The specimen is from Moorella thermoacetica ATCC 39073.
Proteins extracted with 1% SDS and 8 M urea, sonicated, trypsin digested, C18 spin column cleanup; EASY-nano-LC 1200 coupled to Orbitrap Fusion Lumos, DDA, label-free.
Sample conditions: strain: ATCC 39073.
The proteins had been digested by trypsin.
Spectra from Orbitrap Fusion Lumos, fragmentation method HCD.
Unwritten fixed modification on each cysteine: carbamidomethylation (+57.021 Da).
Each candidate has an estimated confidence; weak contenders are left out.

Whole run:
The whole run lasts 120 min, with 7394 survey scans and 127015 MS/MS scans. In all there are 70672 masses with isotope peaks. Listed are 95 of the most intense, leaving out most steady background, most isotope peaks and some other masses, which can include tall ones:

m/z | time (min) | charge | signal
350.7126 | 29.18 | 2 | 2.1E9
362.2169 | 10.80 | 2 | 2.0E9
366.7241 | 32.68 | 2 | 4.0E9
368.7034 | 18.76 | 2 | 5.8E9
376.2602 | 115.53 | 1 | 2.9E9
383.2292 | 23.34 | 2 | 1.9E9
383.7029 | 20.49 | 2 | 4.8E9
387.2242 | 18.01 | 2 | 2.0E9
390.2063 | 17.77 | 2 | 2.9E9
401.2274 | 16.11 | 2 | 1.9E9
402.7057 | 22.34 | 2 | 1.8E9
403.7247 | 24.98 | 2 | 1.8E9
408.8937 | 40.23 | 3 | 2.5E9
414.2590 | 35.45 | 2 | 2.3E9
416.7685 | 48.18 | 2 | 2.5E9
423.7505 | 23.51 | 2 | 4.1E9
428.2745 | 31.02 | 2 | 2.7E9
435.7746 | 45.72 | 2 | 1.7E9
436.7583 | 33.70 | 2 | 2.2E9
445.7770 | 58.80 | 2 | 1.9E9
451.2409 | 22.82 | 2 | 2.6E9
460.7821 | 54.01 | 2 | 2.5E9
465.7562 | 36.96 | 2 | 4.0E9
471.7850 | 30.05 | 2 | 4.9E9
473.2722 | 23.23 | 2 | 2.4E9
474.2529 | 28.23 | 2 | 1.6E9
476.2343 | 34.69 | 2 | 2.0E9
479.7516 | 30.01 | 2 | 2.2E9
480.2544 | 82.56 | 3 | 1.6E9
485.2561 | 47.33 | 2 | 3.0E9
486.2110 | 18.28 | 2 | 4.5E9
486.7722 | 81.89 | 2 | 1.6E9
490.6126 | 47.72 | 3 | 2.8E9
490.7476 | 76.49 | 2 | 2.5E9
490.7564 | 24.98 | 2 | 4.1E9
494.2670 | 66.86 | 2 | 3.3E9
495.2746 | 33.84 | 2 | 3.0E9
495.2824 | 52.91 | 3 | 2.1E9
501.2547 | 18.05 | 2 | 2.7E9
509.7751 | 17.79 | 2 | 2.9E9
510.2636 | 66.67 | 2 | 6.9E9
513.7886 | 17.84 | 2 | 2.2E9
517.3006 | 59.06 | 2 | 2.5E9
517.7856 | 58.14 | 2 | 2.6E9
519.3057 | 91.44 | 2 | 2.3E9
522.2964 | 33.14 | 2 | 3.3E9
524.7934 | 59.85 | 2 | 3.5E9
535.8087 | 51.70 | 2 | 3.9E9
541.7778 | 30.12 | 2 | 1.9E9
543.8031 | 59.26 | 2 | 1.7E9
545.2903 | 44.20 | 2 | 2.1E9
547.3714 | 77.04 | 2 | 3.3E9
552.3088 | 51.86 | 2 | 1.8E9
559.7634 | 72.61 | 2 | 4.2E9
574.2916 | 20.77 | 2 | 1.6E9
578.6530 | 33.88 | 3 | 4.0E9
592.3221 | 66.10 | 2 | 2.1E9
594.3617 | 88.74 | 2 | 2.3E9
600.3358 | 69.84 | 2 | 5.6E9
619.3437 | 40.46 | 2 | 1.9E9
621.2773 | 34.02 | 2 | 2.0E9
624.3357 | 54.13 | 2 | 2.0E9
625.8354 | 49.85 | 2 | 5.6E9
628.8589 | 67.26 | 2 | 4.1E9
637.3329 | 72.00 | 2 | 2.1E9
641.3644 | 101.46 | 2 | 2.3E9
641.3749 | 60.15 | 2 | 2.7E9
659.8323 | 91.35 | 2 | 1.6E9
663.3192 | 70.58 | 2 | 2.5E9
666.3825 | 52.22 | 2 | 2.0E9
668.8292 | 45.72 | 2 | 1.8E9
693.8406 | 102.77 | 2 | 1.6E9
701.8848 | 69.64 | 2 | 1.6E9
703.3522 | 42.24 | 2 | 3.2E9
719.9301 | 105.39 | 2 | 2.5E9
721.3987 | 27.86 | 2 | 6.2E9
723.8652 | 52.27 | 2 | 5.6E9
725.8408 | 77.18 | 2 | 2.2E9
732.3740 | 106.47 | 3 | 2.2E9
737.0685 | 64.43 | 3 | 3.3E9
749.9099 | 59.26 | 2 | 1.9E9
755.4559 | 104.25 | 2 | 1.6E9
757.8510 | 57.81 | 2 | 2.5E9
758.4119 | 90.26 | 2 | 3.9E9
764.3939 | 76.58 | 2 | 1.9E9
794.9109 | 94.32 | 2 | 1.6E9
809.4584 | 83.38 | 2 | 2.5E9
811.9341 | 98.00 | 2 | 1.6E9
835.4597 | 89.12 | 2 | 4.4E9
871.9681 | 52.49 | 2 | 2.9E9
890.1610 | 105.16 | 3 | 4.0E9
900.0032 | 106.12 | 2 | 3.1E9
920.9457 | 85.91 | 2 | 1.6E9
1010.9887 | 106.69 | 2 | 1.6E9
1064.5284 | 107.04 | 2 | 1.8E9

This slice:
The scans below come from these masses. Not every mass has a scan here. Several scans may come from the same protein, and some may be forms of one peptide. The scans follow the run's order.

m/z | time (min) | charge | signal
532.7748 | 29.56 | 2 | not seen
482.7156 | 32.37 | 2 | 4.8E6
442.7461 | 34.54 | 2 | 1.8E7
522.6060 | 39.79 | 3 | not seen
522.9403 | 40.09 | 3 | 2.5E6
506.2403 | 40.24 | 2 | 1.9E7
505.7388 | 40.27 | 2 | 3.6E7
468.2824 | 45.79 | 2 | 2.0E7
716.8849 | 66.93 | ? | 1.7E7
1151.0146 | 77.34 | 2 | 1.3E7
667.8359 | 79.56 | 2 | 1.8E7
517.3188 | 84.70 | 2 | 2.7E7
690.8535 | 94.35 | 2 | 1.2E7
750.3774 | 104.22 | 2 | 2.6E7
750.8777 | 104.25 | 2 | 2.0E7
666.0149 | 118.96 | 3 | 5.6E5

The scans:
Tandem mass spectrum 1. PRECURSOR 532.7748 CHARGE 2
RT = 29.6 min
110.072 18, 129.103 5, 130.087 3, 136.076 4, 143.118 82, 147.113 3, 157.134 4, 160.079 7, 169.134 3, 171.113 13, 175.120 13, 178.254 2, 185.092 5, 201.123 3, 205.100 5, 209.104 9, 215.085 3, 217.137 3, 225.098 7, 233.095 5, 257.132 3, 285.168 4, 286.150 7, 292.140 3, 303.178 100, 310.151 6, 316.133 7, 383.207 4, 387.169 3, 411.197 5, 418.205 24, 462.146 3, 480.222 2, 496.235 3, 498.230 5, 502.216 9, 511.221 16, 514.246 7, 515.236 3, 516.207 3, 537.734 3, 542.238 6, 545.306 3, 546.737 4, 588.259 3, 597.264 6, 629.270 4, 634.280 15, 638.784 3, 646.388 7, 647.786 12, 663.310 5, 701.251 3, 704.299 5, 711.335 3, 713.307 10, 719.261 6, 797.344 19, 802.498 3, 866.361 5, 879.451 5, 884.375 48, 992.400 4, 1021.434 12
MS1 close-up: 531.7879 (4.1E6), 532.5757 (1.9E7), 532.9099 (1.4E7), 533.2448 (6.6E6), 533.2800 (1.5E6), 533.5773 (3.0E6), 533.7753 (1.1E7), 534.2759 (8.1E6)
Matched peaks: nothing assigned
Top hit: no reliable match

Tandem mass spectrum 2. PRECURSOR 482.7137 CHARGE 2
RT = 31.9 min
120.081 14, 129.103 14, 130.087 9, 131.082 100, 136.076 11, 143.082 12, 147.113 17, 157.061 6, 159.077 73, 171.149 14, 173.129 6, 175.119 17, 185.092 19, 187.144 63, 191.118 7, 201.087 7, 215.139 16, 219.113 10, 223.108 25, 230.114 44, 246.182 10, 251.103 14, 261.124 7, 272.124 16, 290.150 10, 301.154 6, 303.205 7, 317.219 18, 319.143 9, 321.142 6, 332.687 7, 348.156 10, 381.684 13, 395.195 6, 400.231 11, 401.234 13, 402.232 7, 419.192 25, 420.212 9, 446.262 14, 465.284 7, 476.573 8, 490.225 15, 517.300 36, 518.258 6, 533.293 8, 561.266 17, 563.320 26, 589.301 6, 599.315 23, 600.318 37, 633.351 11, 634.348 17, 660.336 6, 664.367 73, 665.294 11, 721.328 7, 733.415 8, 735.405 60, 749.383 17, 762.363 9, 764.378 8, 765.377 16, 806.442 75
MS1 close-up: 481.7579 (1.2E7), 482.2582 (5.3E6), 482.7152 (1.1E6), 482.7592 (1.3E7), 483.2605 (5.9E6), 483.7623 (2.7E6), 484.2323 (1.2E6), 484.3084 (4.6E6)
Matched peaks: nothing assigned
Top hit: unassigned
Several fragments fit a peptide of similar m/z: SAAAFAEAVK [z=2] - y1 147.11, b2 159.08, b3 230.11, y2 246.18, y3 317.22, y4 446.26, y5 517.30, y6 664.37, y7 735.41, y8 806.44

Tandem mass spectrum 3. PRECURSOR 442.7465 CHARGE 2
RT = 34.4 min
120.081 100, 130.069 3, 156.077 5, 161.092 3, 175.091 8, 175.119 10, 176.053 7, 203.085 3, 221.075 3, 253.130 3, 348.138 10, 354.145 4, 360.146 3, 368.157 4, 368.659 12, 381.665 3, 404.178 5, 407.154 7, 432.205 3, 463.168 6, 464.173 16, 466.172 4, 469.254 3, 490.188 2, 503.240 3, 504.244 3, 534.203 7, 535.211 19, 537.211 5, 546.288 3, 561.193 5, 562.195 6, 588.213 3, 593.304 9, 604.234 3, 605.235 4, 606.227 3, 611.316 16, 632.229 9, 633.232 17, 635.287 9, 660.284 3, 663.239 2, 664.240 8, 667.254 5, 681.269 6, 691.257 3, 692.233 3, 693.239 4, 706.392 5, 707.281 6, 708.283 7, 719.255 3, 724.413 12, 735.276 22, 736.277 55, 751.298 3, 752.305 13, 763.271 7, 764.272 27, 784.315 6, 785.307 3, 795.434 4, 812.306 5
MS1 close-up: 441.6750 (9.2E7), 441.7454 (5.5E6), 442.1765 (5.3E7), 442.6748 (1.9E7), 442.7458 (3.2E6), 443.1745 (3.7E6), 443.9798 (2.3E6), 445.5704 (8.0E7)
Matched peaks:
ion	m/z
y2 +AA	161.09
b5	611.32
b6 +L	724.41
b7 +A	795.43
b5-H2O	593.30
b6-H2O	706.39
Top hit: ELRPDLAA
Est. probability: 35%

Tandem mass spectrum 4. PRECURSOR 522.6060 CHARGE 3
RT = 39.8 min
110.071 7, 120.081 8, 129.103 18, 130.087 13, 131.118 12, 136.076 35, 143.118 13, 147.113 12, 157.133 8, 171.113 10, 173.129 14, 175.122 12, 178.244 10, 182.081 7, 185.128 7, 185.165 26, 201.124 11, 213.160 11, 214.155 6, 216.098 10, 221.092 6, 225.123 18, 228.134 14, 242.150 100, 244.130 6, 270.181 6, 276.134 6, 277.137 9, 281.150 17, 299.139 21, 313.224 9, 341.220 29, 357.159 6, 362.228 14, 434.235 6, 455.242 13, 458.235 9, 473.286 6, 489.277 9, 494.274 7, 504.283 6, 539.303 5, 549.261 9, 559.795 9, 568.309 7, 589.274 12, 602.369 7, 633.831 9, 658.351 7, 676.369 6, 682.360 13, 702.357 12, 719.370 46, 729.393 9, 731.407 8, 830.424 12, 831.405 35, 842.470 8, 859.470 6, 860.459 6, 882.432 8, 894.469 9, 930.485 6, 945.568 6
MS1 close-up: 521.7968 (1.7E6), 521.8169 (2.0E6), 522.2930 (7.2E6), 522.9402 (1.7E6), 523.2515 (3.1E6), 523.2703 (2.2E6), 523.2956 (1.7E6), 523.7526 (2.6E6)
Matched peaks:
ion	m/z
y1 +R	175.12
y4 +HVQ	539.30
y5 +H	676.37
y7 +AF	894.47
y8++ +I	504.28
y9++ +Q	568.31
y10++ +M	633.83
y11++ +P	682.36
y11+++	455.24
y9-NH3++	559.80
H immonium	110.07
F immonium	120.08
Top hit: TTPMQIAFHHVQR
Est. probability: 90%

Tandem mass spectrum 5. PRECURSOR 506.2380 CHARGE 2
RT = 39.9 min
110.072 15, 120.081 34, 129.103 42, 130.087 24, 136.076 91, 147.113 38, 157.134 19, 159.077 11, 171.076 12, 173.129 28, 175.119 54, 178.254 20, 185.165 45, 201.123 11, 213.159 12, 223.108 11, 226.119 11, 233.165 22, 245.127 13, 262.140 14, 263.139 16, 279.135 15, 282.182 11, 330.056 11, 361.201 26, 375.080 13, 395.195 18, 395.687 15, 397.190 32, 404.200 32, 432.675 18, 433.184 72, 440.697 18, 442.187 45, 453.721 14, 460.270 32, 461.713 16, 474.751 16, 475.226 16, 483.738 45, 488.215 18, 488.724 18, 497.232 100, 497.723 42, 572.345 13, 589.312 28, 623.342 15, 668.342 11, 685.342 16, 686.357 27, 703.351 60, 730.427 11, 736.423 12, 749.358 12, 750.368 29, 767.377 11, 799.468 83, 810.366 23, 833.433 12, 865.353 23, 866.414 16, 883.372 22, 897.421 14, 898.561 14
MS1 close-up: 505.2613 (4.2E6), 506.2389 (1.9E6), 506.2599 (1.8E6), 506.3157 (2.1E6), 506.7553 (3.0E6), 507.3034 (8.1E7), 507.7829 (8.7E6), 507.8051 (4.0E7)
Matched peaks:
ion	m/z
y1 +R	175.12
y2 +W	361.20
y3 +V	460.27
y4 +E	589.31
y5 +N	703.35
y6 +Y	866.41
y5-H2O	685.34
precursor-NH3++	497.23
Y immonium	136.08
Top hit: GSYNEVWR picked at isotope +1
Est. probability: 99%

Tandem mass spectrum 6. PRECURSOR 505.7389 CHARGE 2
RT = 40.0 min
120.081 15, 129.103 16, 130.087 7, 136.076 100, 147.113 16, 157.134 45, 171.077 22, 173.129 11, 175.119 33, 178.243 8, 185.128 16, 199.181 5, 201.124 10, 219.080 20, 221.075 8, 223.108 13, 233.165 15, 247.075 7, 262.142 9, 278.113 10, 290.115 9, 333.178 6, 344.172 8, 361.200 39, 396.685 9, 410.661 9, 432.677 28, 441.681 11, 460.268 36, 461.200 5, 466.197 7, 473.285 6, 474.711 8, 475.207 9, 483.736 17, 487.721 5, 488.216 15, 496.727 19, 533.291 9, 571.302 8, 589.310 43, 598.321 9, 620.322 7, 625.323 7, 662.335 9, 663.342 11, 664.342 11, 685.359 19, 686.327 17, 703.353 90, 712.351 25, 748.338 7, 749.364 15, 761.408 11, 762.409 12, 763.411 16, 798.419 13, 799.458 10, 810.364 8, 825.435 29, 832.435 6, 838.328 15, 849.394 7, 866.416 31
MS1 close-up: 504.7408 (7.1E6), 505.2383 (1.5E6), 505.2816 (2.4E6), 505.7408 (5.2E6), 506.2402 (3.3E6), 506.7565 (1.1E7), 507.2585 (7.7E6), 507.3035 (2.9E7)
Matched peaks:
ion	m/z
y1 +R	175.12
y2 +W	361.20
y3 +V	460.27
y4 +E	589.31
y5 +N	703.35
y6 +Y	866.42
y2-NH3	344.17
y4-H2O	571.30
y5-NH3	686.33
y6-NH3	849.39
b3-H2O	290.12
internal-YN	278.11
Y immonium	136.08
Top hit: GSYNEVWR
Est. probability: 99%
Probable second peptide in the scan: DMVESLGEK [z=2] - y1 147.11, b2 247.08, y3 333.18, y5 533.29, y6 662.34, y7 761.41

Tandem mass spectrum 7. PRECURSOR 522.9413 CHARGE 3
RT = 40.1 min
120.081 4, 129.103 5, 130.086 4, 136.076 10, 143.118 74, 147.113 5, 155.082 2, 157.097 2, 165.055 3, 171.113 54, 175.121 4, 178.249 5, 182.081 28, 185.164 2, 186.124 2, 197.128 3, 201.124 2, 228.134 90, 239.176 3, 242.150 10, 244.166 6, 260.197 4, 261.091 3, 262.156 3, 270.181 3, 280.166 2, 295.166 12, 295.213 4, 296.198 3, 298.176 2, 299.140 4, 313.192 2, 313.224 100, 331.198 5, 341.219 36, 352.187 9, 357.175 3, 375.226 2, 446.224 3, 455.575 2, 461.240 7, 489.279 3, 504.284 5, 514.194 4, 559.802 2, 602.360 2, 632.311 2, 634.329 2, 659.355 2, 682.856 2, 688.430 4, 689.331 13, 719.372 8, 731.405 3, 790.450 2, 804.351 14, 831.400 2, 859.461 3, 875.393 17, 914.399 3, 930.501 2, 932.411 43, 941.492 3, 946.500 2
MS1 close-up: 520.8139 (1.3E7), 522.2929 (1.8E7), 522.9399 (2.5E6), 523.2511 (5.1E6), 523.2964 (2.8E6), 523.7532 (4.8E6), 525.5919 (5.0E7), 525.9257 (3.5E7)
Matched peaks: nothing assigned
Top hit: no reliable match

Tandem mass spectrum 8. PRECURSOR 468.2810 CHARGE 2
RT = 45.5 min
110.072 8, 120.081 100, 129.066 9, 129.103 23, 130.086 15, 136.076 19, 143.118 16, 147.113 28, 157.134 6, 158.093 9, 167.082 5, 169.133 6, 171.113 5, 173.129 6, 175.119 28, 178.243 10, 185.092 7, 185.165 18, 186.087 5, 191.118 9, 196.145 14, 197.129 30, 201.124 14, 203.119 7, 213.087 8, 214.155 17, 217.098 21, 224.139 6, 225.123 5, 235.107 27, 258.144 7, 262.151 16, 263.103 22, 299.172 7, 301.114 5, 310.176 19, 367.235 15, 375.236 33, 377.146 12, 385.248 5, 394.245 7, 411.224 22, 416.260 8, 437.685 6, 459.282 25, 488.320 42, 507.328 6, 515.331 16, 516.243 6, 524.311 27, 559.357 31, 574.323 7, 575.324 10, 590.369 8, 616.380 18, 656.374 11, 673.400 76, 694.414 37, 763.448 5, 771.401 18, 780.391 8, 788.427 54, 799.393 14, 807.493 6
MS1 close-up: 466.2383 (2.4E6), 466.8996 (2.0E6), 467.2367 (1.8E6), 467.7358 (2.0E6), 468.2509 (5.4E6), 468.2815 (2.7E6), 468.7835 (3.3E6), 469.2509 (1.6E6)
Matched peaks:
ion	m/z
y1 +K	147.11
y2 +Y	310.18
y3 +T	411.22
y4 +I	524.31
y6 +GI	694.41
y7 +I	807.49
b3 +QIG	299.17
y1-H2O	129.10
y1-NH3	130.09
b2-H2O	224.14
b2-NH3	225.12
b4-H2O	394.25
b5-H2O	507.33
a2	214.16
precursor-H2O++	459.28
Y immonium	136.08
Top hit: QIGIITYK
Est. probability: 99%
Probable second peptide in the scan: FDNALLSR [z=2] - y1 175.12, y2 262.15, b2 263.10, y3 375.24, b3 377.15, y4 488.32, y5 559.36, y6 673.40, y7 788.43

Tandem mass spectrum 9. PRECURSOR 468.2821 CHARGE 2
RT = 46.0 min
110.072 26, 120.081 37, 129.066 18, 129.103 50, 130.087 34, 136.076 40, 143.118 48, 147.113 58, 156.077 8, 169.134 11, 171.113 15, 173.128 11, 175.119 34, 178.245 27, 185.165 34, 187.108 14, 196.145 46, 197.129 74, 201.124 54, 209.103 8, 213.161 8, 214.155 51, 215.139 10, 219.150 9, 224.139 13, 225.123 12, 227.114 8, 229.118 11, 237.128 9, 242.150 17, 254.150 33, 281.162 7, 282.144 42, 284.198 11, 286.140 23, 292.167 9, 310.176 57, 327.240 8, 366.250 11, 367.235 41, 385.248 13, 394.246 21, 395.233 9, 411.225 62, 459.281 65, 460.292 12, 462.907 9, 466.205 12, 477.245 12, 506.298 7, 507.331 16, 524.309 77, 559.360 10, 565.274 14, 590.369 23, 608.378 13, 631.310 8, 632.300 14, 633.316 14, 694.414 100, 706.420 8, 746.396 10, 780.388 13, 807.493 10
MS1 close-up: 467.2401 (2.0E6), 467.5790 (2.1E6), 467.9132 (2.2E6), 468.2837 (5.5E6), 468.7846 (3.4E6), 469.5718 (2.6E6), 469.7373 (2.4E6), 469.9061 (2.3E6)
Same precursor as scan 8 and at about the same time. The peaks in common include that scan's y1, y2, y3, y4, y6 and y7.
Matched peaks:
ion	m/z
y1 +K	147.11
y2 +Y	310.18
y3 +T	411.23
y4 +I	524.31
y6 +GI	694.41
y7 +I	807.49
b2 +QI	242.15
y1-H2O	129.10
y1-NH3	130.09
y2-H2O	292.17
y4-H2O	506.30
b2-H2O	224.14
b2-NH3	225.12
b3-H2O	281.16
b3-NH3	282.14
b4-H2O	394.25
b4-NH3	395.23
b5-H2O	507.33
b6-H2O	608.38
a2	214.16
precursor-H2O++	459.28
internal-IG-CO	143.12
internal-IG	171.11
internal-IT-H2O	197.13
internal-IT	215.14
internal-IGI	284.20
internal-GIIT	385.25
Y immonium	136.08
Top hit: QIGIITYK
Est. probability: 99%

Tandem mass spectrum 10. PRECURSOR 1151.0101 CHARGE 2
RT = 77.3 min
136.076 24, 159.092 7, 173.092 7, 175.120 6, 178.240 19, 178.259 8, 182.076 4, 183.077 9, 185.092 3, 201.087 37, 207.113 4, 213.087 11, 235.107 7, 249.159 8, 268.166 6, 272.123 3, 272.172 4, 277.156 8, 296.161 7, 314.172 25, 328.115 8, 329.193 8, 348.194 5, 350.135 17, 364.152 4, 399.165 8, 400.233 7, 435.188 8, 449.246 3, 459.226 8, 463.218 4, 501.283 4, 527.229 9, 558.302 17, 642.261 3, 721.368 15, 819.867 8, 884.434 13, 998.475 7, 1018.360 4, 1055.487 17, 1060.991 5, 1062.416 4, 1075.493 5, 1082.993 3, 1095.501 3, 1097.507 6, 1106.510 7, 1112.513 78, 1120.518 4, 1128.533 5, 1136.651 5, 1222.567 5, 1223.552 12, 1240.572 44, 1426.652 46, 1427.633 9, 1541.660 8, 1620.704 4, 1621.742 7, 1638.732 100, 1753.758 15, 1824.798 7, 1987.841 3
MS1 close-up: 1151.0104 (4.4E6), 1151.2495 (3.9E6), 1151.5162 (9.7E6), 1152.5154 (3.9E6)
Matched peaks:
ion	m/z
y1 +R	175.12
y2 +P	272.17
y3 +G	329.19
y4 +A	400.23
y5 +T	501.28
y6 +G	558.30
y7 +Y	721.37
y8 +Y	884.43
y9 +N	998.48
y10 +G	1055.49
y11 +G	1112.51
y12 +Q	1240.57
y13 +W	1426.65
y14 +D	1541.66
y15 +P	1638.73
y15++	819.87
y16 +D	1753.76
y17 +A	1824.80
y18 +Y	1987.84
b2 +EA	201.09
b3 +I	314.17
y11-NH3	1095.50
y12-H2O	1222.57
y12-NH3	1223.55
y15-H2O	1620.70
b2-H2O	183.08
b3-H2O	296.16
b4-H2O	459.23
a2	173.09
internal-DP-CO	185.09
internal-YA-CO	207.11
internal-DP	213.09
internal-YA	235.11
internal-IY-CO	249.16
internal-IY	277.16
internal-DPD	328.12
internal-AIY	348.19
internal-YAD	350.14
internal-PDW	399.17
internal-IYAD	463.22
internal-PDWQ	527.23
Y immonium	136.08
W immonium	159.09
Top hit: EAIYADPDWQGGNYYGTAGPR
Est. probability: 99%

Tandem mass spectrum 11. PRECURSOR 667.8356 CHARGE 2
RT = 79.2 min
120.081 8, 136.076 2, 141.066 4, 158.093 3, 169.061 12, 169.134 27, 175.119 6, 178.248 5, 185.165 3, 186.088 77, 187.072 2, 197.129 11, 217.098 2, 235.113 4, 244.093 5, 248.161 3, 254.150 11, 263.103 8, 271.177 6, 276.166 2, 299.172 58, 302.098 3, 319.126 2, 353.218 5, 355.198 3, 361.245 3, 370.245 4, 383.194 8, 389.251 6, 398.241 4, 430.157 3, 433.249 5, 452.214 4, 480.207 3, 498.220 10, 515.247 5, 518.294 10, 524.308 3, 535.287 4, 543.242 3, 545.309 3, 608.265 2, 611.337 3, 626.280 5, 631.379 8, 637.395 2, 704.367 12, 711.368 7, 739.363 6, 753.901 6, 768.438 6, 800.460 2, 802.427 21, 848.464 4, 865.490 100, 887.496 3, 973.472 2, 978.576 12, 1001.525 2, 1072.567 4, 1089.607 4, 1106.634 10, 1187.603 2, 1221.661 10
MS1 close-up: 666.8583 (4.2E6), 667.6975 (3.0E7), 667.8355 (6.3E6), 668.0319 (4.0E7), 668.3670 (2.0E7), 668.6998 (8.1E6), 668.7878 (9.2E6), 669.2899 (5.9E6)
Matched peaks:
ion	m/z
y2 +TK	248.16
y3 +L	361.25
y4 +Y	524.31
y5 +L	637.40
y6 +Y	800.46
y7 +S	887.50
y8 +N	1001.53
y9 +A	1072.57
y10 +D	1187.60
b2 +FD	263.10
F immonium	120.08
Y immonium	136.08
Top hit: FDANSYLYLTK
Est. probability: 90%
Probable second peptide in the scan: ANLVPVGEDQLPHIELTR [z=3] - y1 175.12, b2 186.09, y2 276.17, b3 299.17, y3 389.25, b4 398.24, y4 518.29, y5 631.38, y6 768.44, y7 865.49, y8 978.58, y9 1106.63, y10 1221.66

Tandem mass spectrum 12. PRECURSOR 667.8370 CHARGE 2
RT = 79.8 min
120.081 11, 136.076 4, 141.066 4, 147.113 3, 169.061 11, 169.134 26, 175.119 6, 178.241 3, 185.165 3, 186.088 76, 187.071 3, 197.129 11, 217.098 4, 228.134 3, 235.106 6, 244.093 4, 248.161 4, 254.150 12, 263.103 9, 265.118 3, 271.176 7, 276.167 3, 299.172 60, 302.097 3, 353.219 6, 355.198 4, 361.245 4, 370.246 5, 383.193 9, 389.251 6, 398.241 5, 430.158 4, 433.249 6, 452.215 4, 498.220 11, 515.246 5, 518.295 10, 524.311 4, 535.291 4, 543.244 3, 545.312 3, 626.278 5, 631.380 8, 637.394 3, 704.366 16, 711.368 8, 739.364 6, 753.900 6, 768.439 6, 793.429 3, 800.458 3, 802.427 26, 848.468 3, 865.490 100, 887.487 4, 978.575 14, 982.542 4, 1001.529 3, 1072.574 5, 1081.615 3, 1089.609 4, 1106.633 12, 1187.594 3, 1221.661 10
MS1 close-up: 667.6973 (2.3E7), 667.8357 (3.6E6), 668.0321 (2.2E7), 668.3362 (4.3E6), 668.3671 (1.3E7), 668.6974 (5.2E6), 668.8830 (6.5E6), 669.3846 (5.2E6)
Same precursor as scan 11. Shared peaks include scan 11's y3, y4, y5, y6, y7, y8, y9 and y10.
Matched peaks:
ion	m/z
y1 +K	147.11
y2 +T	248.16
y3 +L	361.25
y4 +Y	524.31
y5 +L	637.39
y6 +Y	800.46
y7 +S	887.49
y8 +N	1001.53
y9 +A	1072.57
y10 +D	1187.59
b2 +FD	263.10
a2	235.11
F immonium	120.08
Y immonium	136.08
Top hit: FDANSYLYLTK
Est. probability: 90%
Probable second peptide in the scan: ANLVPVGEDQLPHIELTR [z=3] - y1 175.12, b2 186.09, y2 276.17, b3 299.17, y3 389.25, b4 398.24, y4 518.30, y5 631.38, y6 768.44, y7 865.49, y8 978.58, y9 1106.63, y10 1221.66

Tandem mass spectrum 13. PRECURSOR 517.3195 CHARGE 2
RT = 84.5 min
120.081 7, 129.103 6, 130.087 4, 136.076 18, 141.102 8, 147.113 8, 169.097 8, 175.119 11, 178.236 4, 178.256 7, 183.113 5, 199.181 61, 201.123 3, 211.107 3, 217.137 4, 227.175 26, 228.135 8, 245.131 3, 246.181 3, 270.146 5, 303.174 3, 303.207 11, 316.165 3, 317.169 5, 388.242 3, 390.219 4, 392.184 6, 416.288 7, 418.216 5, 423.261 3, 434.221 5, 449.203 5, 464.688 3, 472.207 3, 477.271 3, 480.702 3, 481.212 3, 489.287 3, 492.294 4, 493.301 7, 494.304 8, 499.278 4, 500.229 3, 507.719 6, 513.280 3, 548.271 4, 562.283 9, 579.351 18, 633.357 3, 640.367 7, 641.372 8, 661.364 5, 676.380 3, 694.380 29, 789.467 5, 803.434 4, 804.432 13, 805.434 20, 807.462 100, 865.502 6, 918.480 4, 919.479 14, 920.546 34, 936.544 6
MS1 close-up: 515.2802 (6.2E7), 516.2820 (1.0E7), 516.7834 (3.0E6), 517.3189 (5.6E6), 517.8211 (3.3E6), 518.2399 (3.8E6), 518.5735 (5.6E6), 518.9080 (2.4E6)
Matched peaks:
ion	m/z
y1 +K	147.11
y2 +V	246.18
y4 +LG	416.29
y5 +Y	579.35
y6 +D	694.38
y7 +L	807.46
y8 +L	920.55
b2 +IL	227.18
y1-H2O	129.10
y1-NH3	130.09
a2	199.18
internal-LDY	392.18
internal-DYLG	449.20
Y immonium	136.08
Top hit: ILLDYLGVK
Est. probability: 99%

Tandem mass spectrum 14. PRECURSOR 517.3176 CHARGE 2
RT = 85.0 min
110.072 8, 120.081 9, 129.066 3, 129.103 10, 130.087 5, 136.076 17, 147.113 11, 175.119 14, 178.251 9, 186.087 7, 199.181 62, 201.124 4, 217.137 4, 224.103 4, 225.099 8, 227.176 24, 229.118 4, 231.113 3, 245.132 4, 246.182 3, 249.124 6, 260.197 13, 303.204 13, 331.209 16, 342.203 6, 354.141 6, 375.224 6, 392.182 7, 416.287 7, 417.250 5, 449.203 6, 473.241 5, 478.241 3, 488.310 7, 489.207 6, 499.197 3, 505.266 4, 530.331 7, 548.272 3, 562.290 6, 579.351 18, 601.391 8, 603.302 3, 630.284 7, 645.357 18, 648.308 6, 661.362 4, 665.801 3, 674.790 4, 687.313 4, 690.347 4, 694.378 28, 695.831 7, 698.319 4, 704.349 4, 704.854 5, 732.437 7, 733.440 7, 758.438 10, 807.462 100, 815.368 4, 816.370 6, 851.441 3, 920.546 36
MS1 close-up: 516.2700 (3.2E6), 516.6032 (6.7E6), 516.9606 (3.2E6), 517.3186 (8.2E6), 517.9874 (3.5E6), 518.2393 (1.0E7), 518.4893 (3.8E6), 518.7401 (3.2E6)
The same precursor as scan 13 and at about the same time. Shared peaks include that scan's b2, y1, y2, y4, y5, y6, y7 and y8.
Matched peaks:
ion	m/z
y1 +K	147.11
y2 +V	246.18
y3 +G	303.20
y4 +L	416.29
y5 +Y	579.35
y6 +D	694.38
y7 +L	807.46
y8 +L	920.55
b2 +IL	227.18
y1-H2O	129.10
y1-NH3	130.09
a2	199.18
internal-LD-CO	201.12
internal-LD	229.12
internal-LLD	342.20
internal-LDY	392.18
internal-DYLG	449.20
internal-LLDY	505.27
Y immonium	136.08
Top hit: ILLDYLGVK
Est. probability: 99%
Probable second peptide in the scan: EFIDLLER [z=2] - y1 175.12, y3 417.25, y4 530.33, y5 645.36, y6 758.44

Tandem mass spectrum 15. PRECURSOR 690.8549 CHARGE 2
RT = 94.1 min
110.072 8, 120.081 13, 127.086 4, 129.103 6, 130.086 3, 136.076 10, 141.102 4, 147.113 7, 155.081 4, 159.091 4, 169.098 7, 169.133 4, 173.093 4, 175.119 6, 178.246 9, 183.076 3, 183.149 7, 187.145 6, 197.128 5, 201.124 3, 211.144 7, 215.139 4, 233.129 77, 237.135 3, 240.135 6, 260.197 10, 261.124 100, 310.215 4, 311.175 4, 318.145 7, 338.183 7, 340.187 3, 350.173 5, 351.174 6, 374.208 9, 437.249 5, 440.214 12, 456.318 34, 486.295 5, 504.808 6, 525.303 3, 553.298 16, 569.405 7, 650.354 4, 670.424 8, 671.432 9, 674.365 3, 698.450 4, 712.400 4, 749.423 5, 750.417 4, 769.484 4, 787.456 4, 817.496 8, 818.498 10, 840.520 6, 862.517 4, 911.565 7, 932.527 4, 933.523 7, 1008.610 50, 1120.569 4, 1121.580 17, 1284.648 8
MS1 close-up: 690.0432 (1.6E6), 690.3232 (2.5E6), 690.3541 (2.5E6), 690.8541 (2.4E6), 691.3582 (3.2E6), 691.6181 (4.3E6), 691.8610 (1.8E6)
Matched peaks:
ion	m/z
y1 +R	175.12
y6	670.42
y7 +F	817.50
y8 +D	932.53
b2 +PY	261.12
b3 +G	318.15
a2	233.13
F immonium	120.08
Y immonium	136.08
Top hit: PYGMDFPAITIR
Est. probability: 99%

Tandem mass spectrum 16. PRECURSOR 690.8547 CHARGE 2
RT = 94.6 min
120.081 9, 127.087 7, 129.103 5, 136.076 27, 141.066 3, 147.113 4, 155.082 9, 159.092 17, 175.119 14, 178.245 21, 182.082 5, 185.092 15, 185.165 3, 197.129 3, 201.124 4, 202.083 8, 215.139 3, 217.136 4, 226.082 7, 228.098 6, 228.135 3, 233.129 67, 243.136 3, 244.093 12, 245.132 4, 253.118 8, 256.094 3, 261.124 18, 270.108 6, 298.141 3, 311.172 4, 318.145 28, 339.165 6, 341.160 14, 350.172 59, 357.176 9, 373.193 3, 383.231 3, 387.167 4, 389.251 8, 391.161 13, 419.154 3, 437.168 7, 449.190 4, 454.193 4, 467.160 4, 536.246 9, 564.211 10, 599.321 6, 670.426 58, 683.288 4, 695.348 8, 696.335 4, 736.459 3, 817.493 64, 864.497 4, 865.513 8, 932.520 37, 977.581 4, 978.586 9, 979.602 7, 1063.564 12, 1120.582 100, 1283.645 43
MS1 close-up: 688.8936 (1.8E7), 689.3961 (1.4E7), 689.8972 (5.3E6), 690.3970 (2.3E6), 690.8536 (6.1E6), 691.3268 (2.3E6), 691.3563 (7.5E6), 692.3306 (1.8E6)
The same precursor as scan 15 and at about the same time. Shared peaks include that scan's b2, b3, y1, y6, y7 and y8.
Matched peaks:
ion	m/z
y1 +R	175.12
y3 +TI	389.25
y6 +PAI	670.43
y7 +F	817.49
y8 +D	932.52
y9 +M	1063.56
y10 +G	1120.58
y11 +Y	1283.65
b2 +PY	261.12
b3 +G	318.15
b4 +M	449.19
b5 +D	564.21
a2	233.13
internal-IT-H2O	197.13
internal-IT	215.14
internal-PAIT	383.23
internal-YGMD	467.16
F immonium	120.08
Y immonium	136.08
Top hit: PYGMDFPAITIR
Est. probability: 99%

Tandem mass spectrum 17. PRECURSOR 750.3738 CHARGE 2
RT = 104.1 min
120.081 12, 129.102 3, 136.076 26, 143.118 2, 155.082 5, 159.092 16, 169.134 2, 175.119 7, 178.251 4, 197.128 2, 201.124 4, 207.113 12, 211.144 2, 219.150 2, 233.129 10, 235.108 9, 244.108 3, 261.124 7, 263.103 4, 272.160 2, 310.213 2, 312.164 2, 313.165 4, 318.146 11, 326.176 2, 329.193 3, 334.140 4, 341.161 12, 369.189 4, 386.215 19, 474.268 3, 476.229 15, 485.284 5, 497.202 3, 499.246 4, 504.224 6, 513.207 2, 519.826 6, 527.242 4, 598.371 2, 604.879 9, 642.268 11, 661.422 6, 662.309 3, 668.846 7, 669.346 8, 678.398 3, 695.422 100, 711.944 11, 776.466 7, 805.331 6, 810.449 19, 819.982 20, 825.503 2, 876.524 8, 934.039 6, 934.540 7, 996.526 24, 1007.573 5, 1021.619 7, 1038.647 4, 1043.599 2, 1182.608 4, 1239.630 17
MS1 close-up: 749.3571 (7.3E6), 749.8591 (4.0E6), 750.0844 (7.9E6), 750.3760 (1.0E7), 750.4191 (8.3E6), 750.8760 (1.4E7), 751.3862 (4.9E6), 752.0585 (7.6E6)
Matched peaks:
ion	m/z
y1 +R	175.12
y3 +PG	329.19
y4 +G	386.22
y5 +V	485.28
y6 +L	598.37
y7 +P	695.42
y8 +D	810.45
y9 +W	996.53
y10 +W	1182.61
y11 +G	1239.63
y12++ +P	668.85
b2 +YP	261.12
b3 +G	318.15
b4 +W	504.22
b6 +WD	805.33
y3-NH3	312.16
y4-NH3	369.19
y7-NH3	678.40
a2	233.13
a4	476.23
internal-PG	155.08
internal-PL	211.14
internal-GW	244.11
internal-PLV	310.21
internal-PGW	341.16
internal-PGWW	527.24
internal-PGWWD	642.27
Y immonium	136.08
W immonium	159.09
y12++ M+1	669.35
Top hit: YPGWWDPLVGPGR
Est. probability: 99%

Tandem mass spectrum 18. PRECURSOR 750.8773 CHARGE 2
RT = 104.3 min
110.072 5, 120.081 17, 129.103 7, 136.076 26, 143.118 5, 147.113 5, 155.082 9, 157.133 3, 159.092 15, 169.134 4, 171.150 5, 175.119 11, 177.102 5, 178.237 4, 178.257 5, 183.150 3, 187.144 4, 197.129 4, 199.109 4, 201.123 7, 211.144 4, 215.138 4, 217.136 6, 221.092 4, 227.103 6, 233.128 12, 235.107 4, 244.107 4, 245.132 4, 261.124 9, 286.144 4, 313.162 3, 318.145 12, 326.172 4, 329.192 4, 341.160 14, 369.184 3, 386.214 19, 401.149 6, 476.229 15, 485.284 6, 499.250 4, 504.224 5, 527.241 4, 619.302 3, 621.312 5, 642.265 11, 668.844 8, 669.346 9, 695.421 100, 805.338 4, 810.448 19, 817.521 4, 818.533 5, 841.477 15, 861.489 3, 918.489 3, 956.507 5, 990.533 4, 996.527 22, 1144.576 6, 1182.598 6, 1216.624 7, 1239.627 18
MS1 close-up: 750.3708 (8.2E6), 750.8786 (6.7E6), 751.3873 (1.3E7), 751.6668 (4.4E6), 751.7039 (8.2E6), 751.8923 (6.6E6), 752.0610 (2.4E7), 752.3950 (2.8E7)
Matched peaks:
ion	m/z
y1 +R	175.12
y3 +PG	329.19
y4 +G	386.21
y5 +V	485.28
y7 +PL	695.42
y8 +D	810.45
y9 +W	996.53
y10 +W	1182.60
y11 +G	1239.63
y12++ +P	668.84
b2 +YP	261.12
b3 +G	318.15
b4 +W	504.22
b6 +WD	805.34
y4-NH3	369.18
a2	233.13
a4	476.23
internal-PG	155.08
internal-PL-CO	183.15
internal-PL	211.14
internal-GW	244.11
internal-DPL	326.17
internal-PGW	341.16
internal-PGWW	527.24
internal-PGWWD	642.27
Y immonium	136.08
W immonium	159.09
y12++ M+1	669.35
Top hit: YPGWWDPLVGPGR picked at isotope +1
Est. probability: 99%

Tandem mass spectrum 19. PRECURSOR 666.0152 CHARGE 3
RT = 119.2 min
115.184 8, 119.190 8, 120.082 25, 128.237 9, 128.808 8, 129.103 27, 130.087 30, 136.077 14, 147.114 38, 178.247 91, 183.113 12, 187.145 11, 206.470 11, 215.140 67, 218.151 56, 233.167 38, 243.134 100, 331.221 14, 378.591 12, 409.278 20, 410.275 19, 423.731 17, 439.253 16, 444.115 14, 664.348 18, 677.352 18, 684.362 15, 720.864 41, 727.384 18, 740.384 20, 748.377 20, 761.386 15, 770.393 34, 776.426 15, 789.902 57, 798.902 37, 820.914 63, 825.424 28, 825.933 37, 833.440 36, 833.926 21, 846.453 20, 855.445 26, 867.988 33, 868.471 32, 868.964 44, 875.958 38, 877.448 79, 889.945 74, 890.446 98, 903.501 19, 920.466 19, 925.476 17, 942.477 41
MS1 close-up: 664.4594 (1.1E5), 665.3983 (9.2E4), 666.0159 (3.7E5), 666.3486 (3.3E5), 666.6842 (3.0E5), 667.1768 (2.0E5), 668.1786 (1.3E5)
Matched peaks: nothing assigned
Top hit: unidentified

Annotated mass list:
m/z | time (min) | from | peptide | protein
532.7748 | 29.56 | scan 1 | not assigned | -
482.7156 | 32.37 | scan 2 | not assigned | -
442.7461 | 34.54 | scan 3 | ELRPDLAA (only a guess) | metXA, if the peptide is right
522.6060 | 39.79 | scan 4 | TTPMQIAFHHVQR | metXA
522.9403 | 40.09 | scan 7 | not assigned | -
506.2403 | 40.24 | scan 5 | GSYNEVWR picked at isotope +1 | metXA
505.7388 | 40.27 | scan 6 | GSYNEVWR | metXA
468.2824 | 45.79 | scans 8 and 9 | QIGIITYK | metXA
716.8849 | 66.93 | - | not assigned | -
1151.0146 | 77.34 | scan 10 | EAIYADPDWQGGNYYGTAGPR | metXA
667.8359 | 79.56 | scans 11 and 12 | FDANSYLYLTK | metXA
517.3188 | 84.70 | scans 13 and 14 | ILLDYLGVK | metXA
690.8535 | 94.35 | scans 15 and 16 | PYGMDFPAITIR | metXA
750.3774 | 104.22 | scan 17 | YPGWWDPLVGPGR | metXA
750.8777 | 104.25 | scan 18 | YPGWWDPLVGPGR picked at isotope +1 | metXA
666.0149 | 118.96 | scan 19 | not assigned | -

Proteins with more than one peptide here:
- Scans 4, 5, 6, 8, 9, 10, 11, 12, 13, 14, 15, 16, 17 and 18: 8 peptides of Homoserine O-acetyltransferase (metXA, Q2RIW8). These scans cover residues 69-81, 115-126, 134-142, 180-213, 221-228, 271-281 and 293-300 of its 374 residues. Scan 3 may belong here too.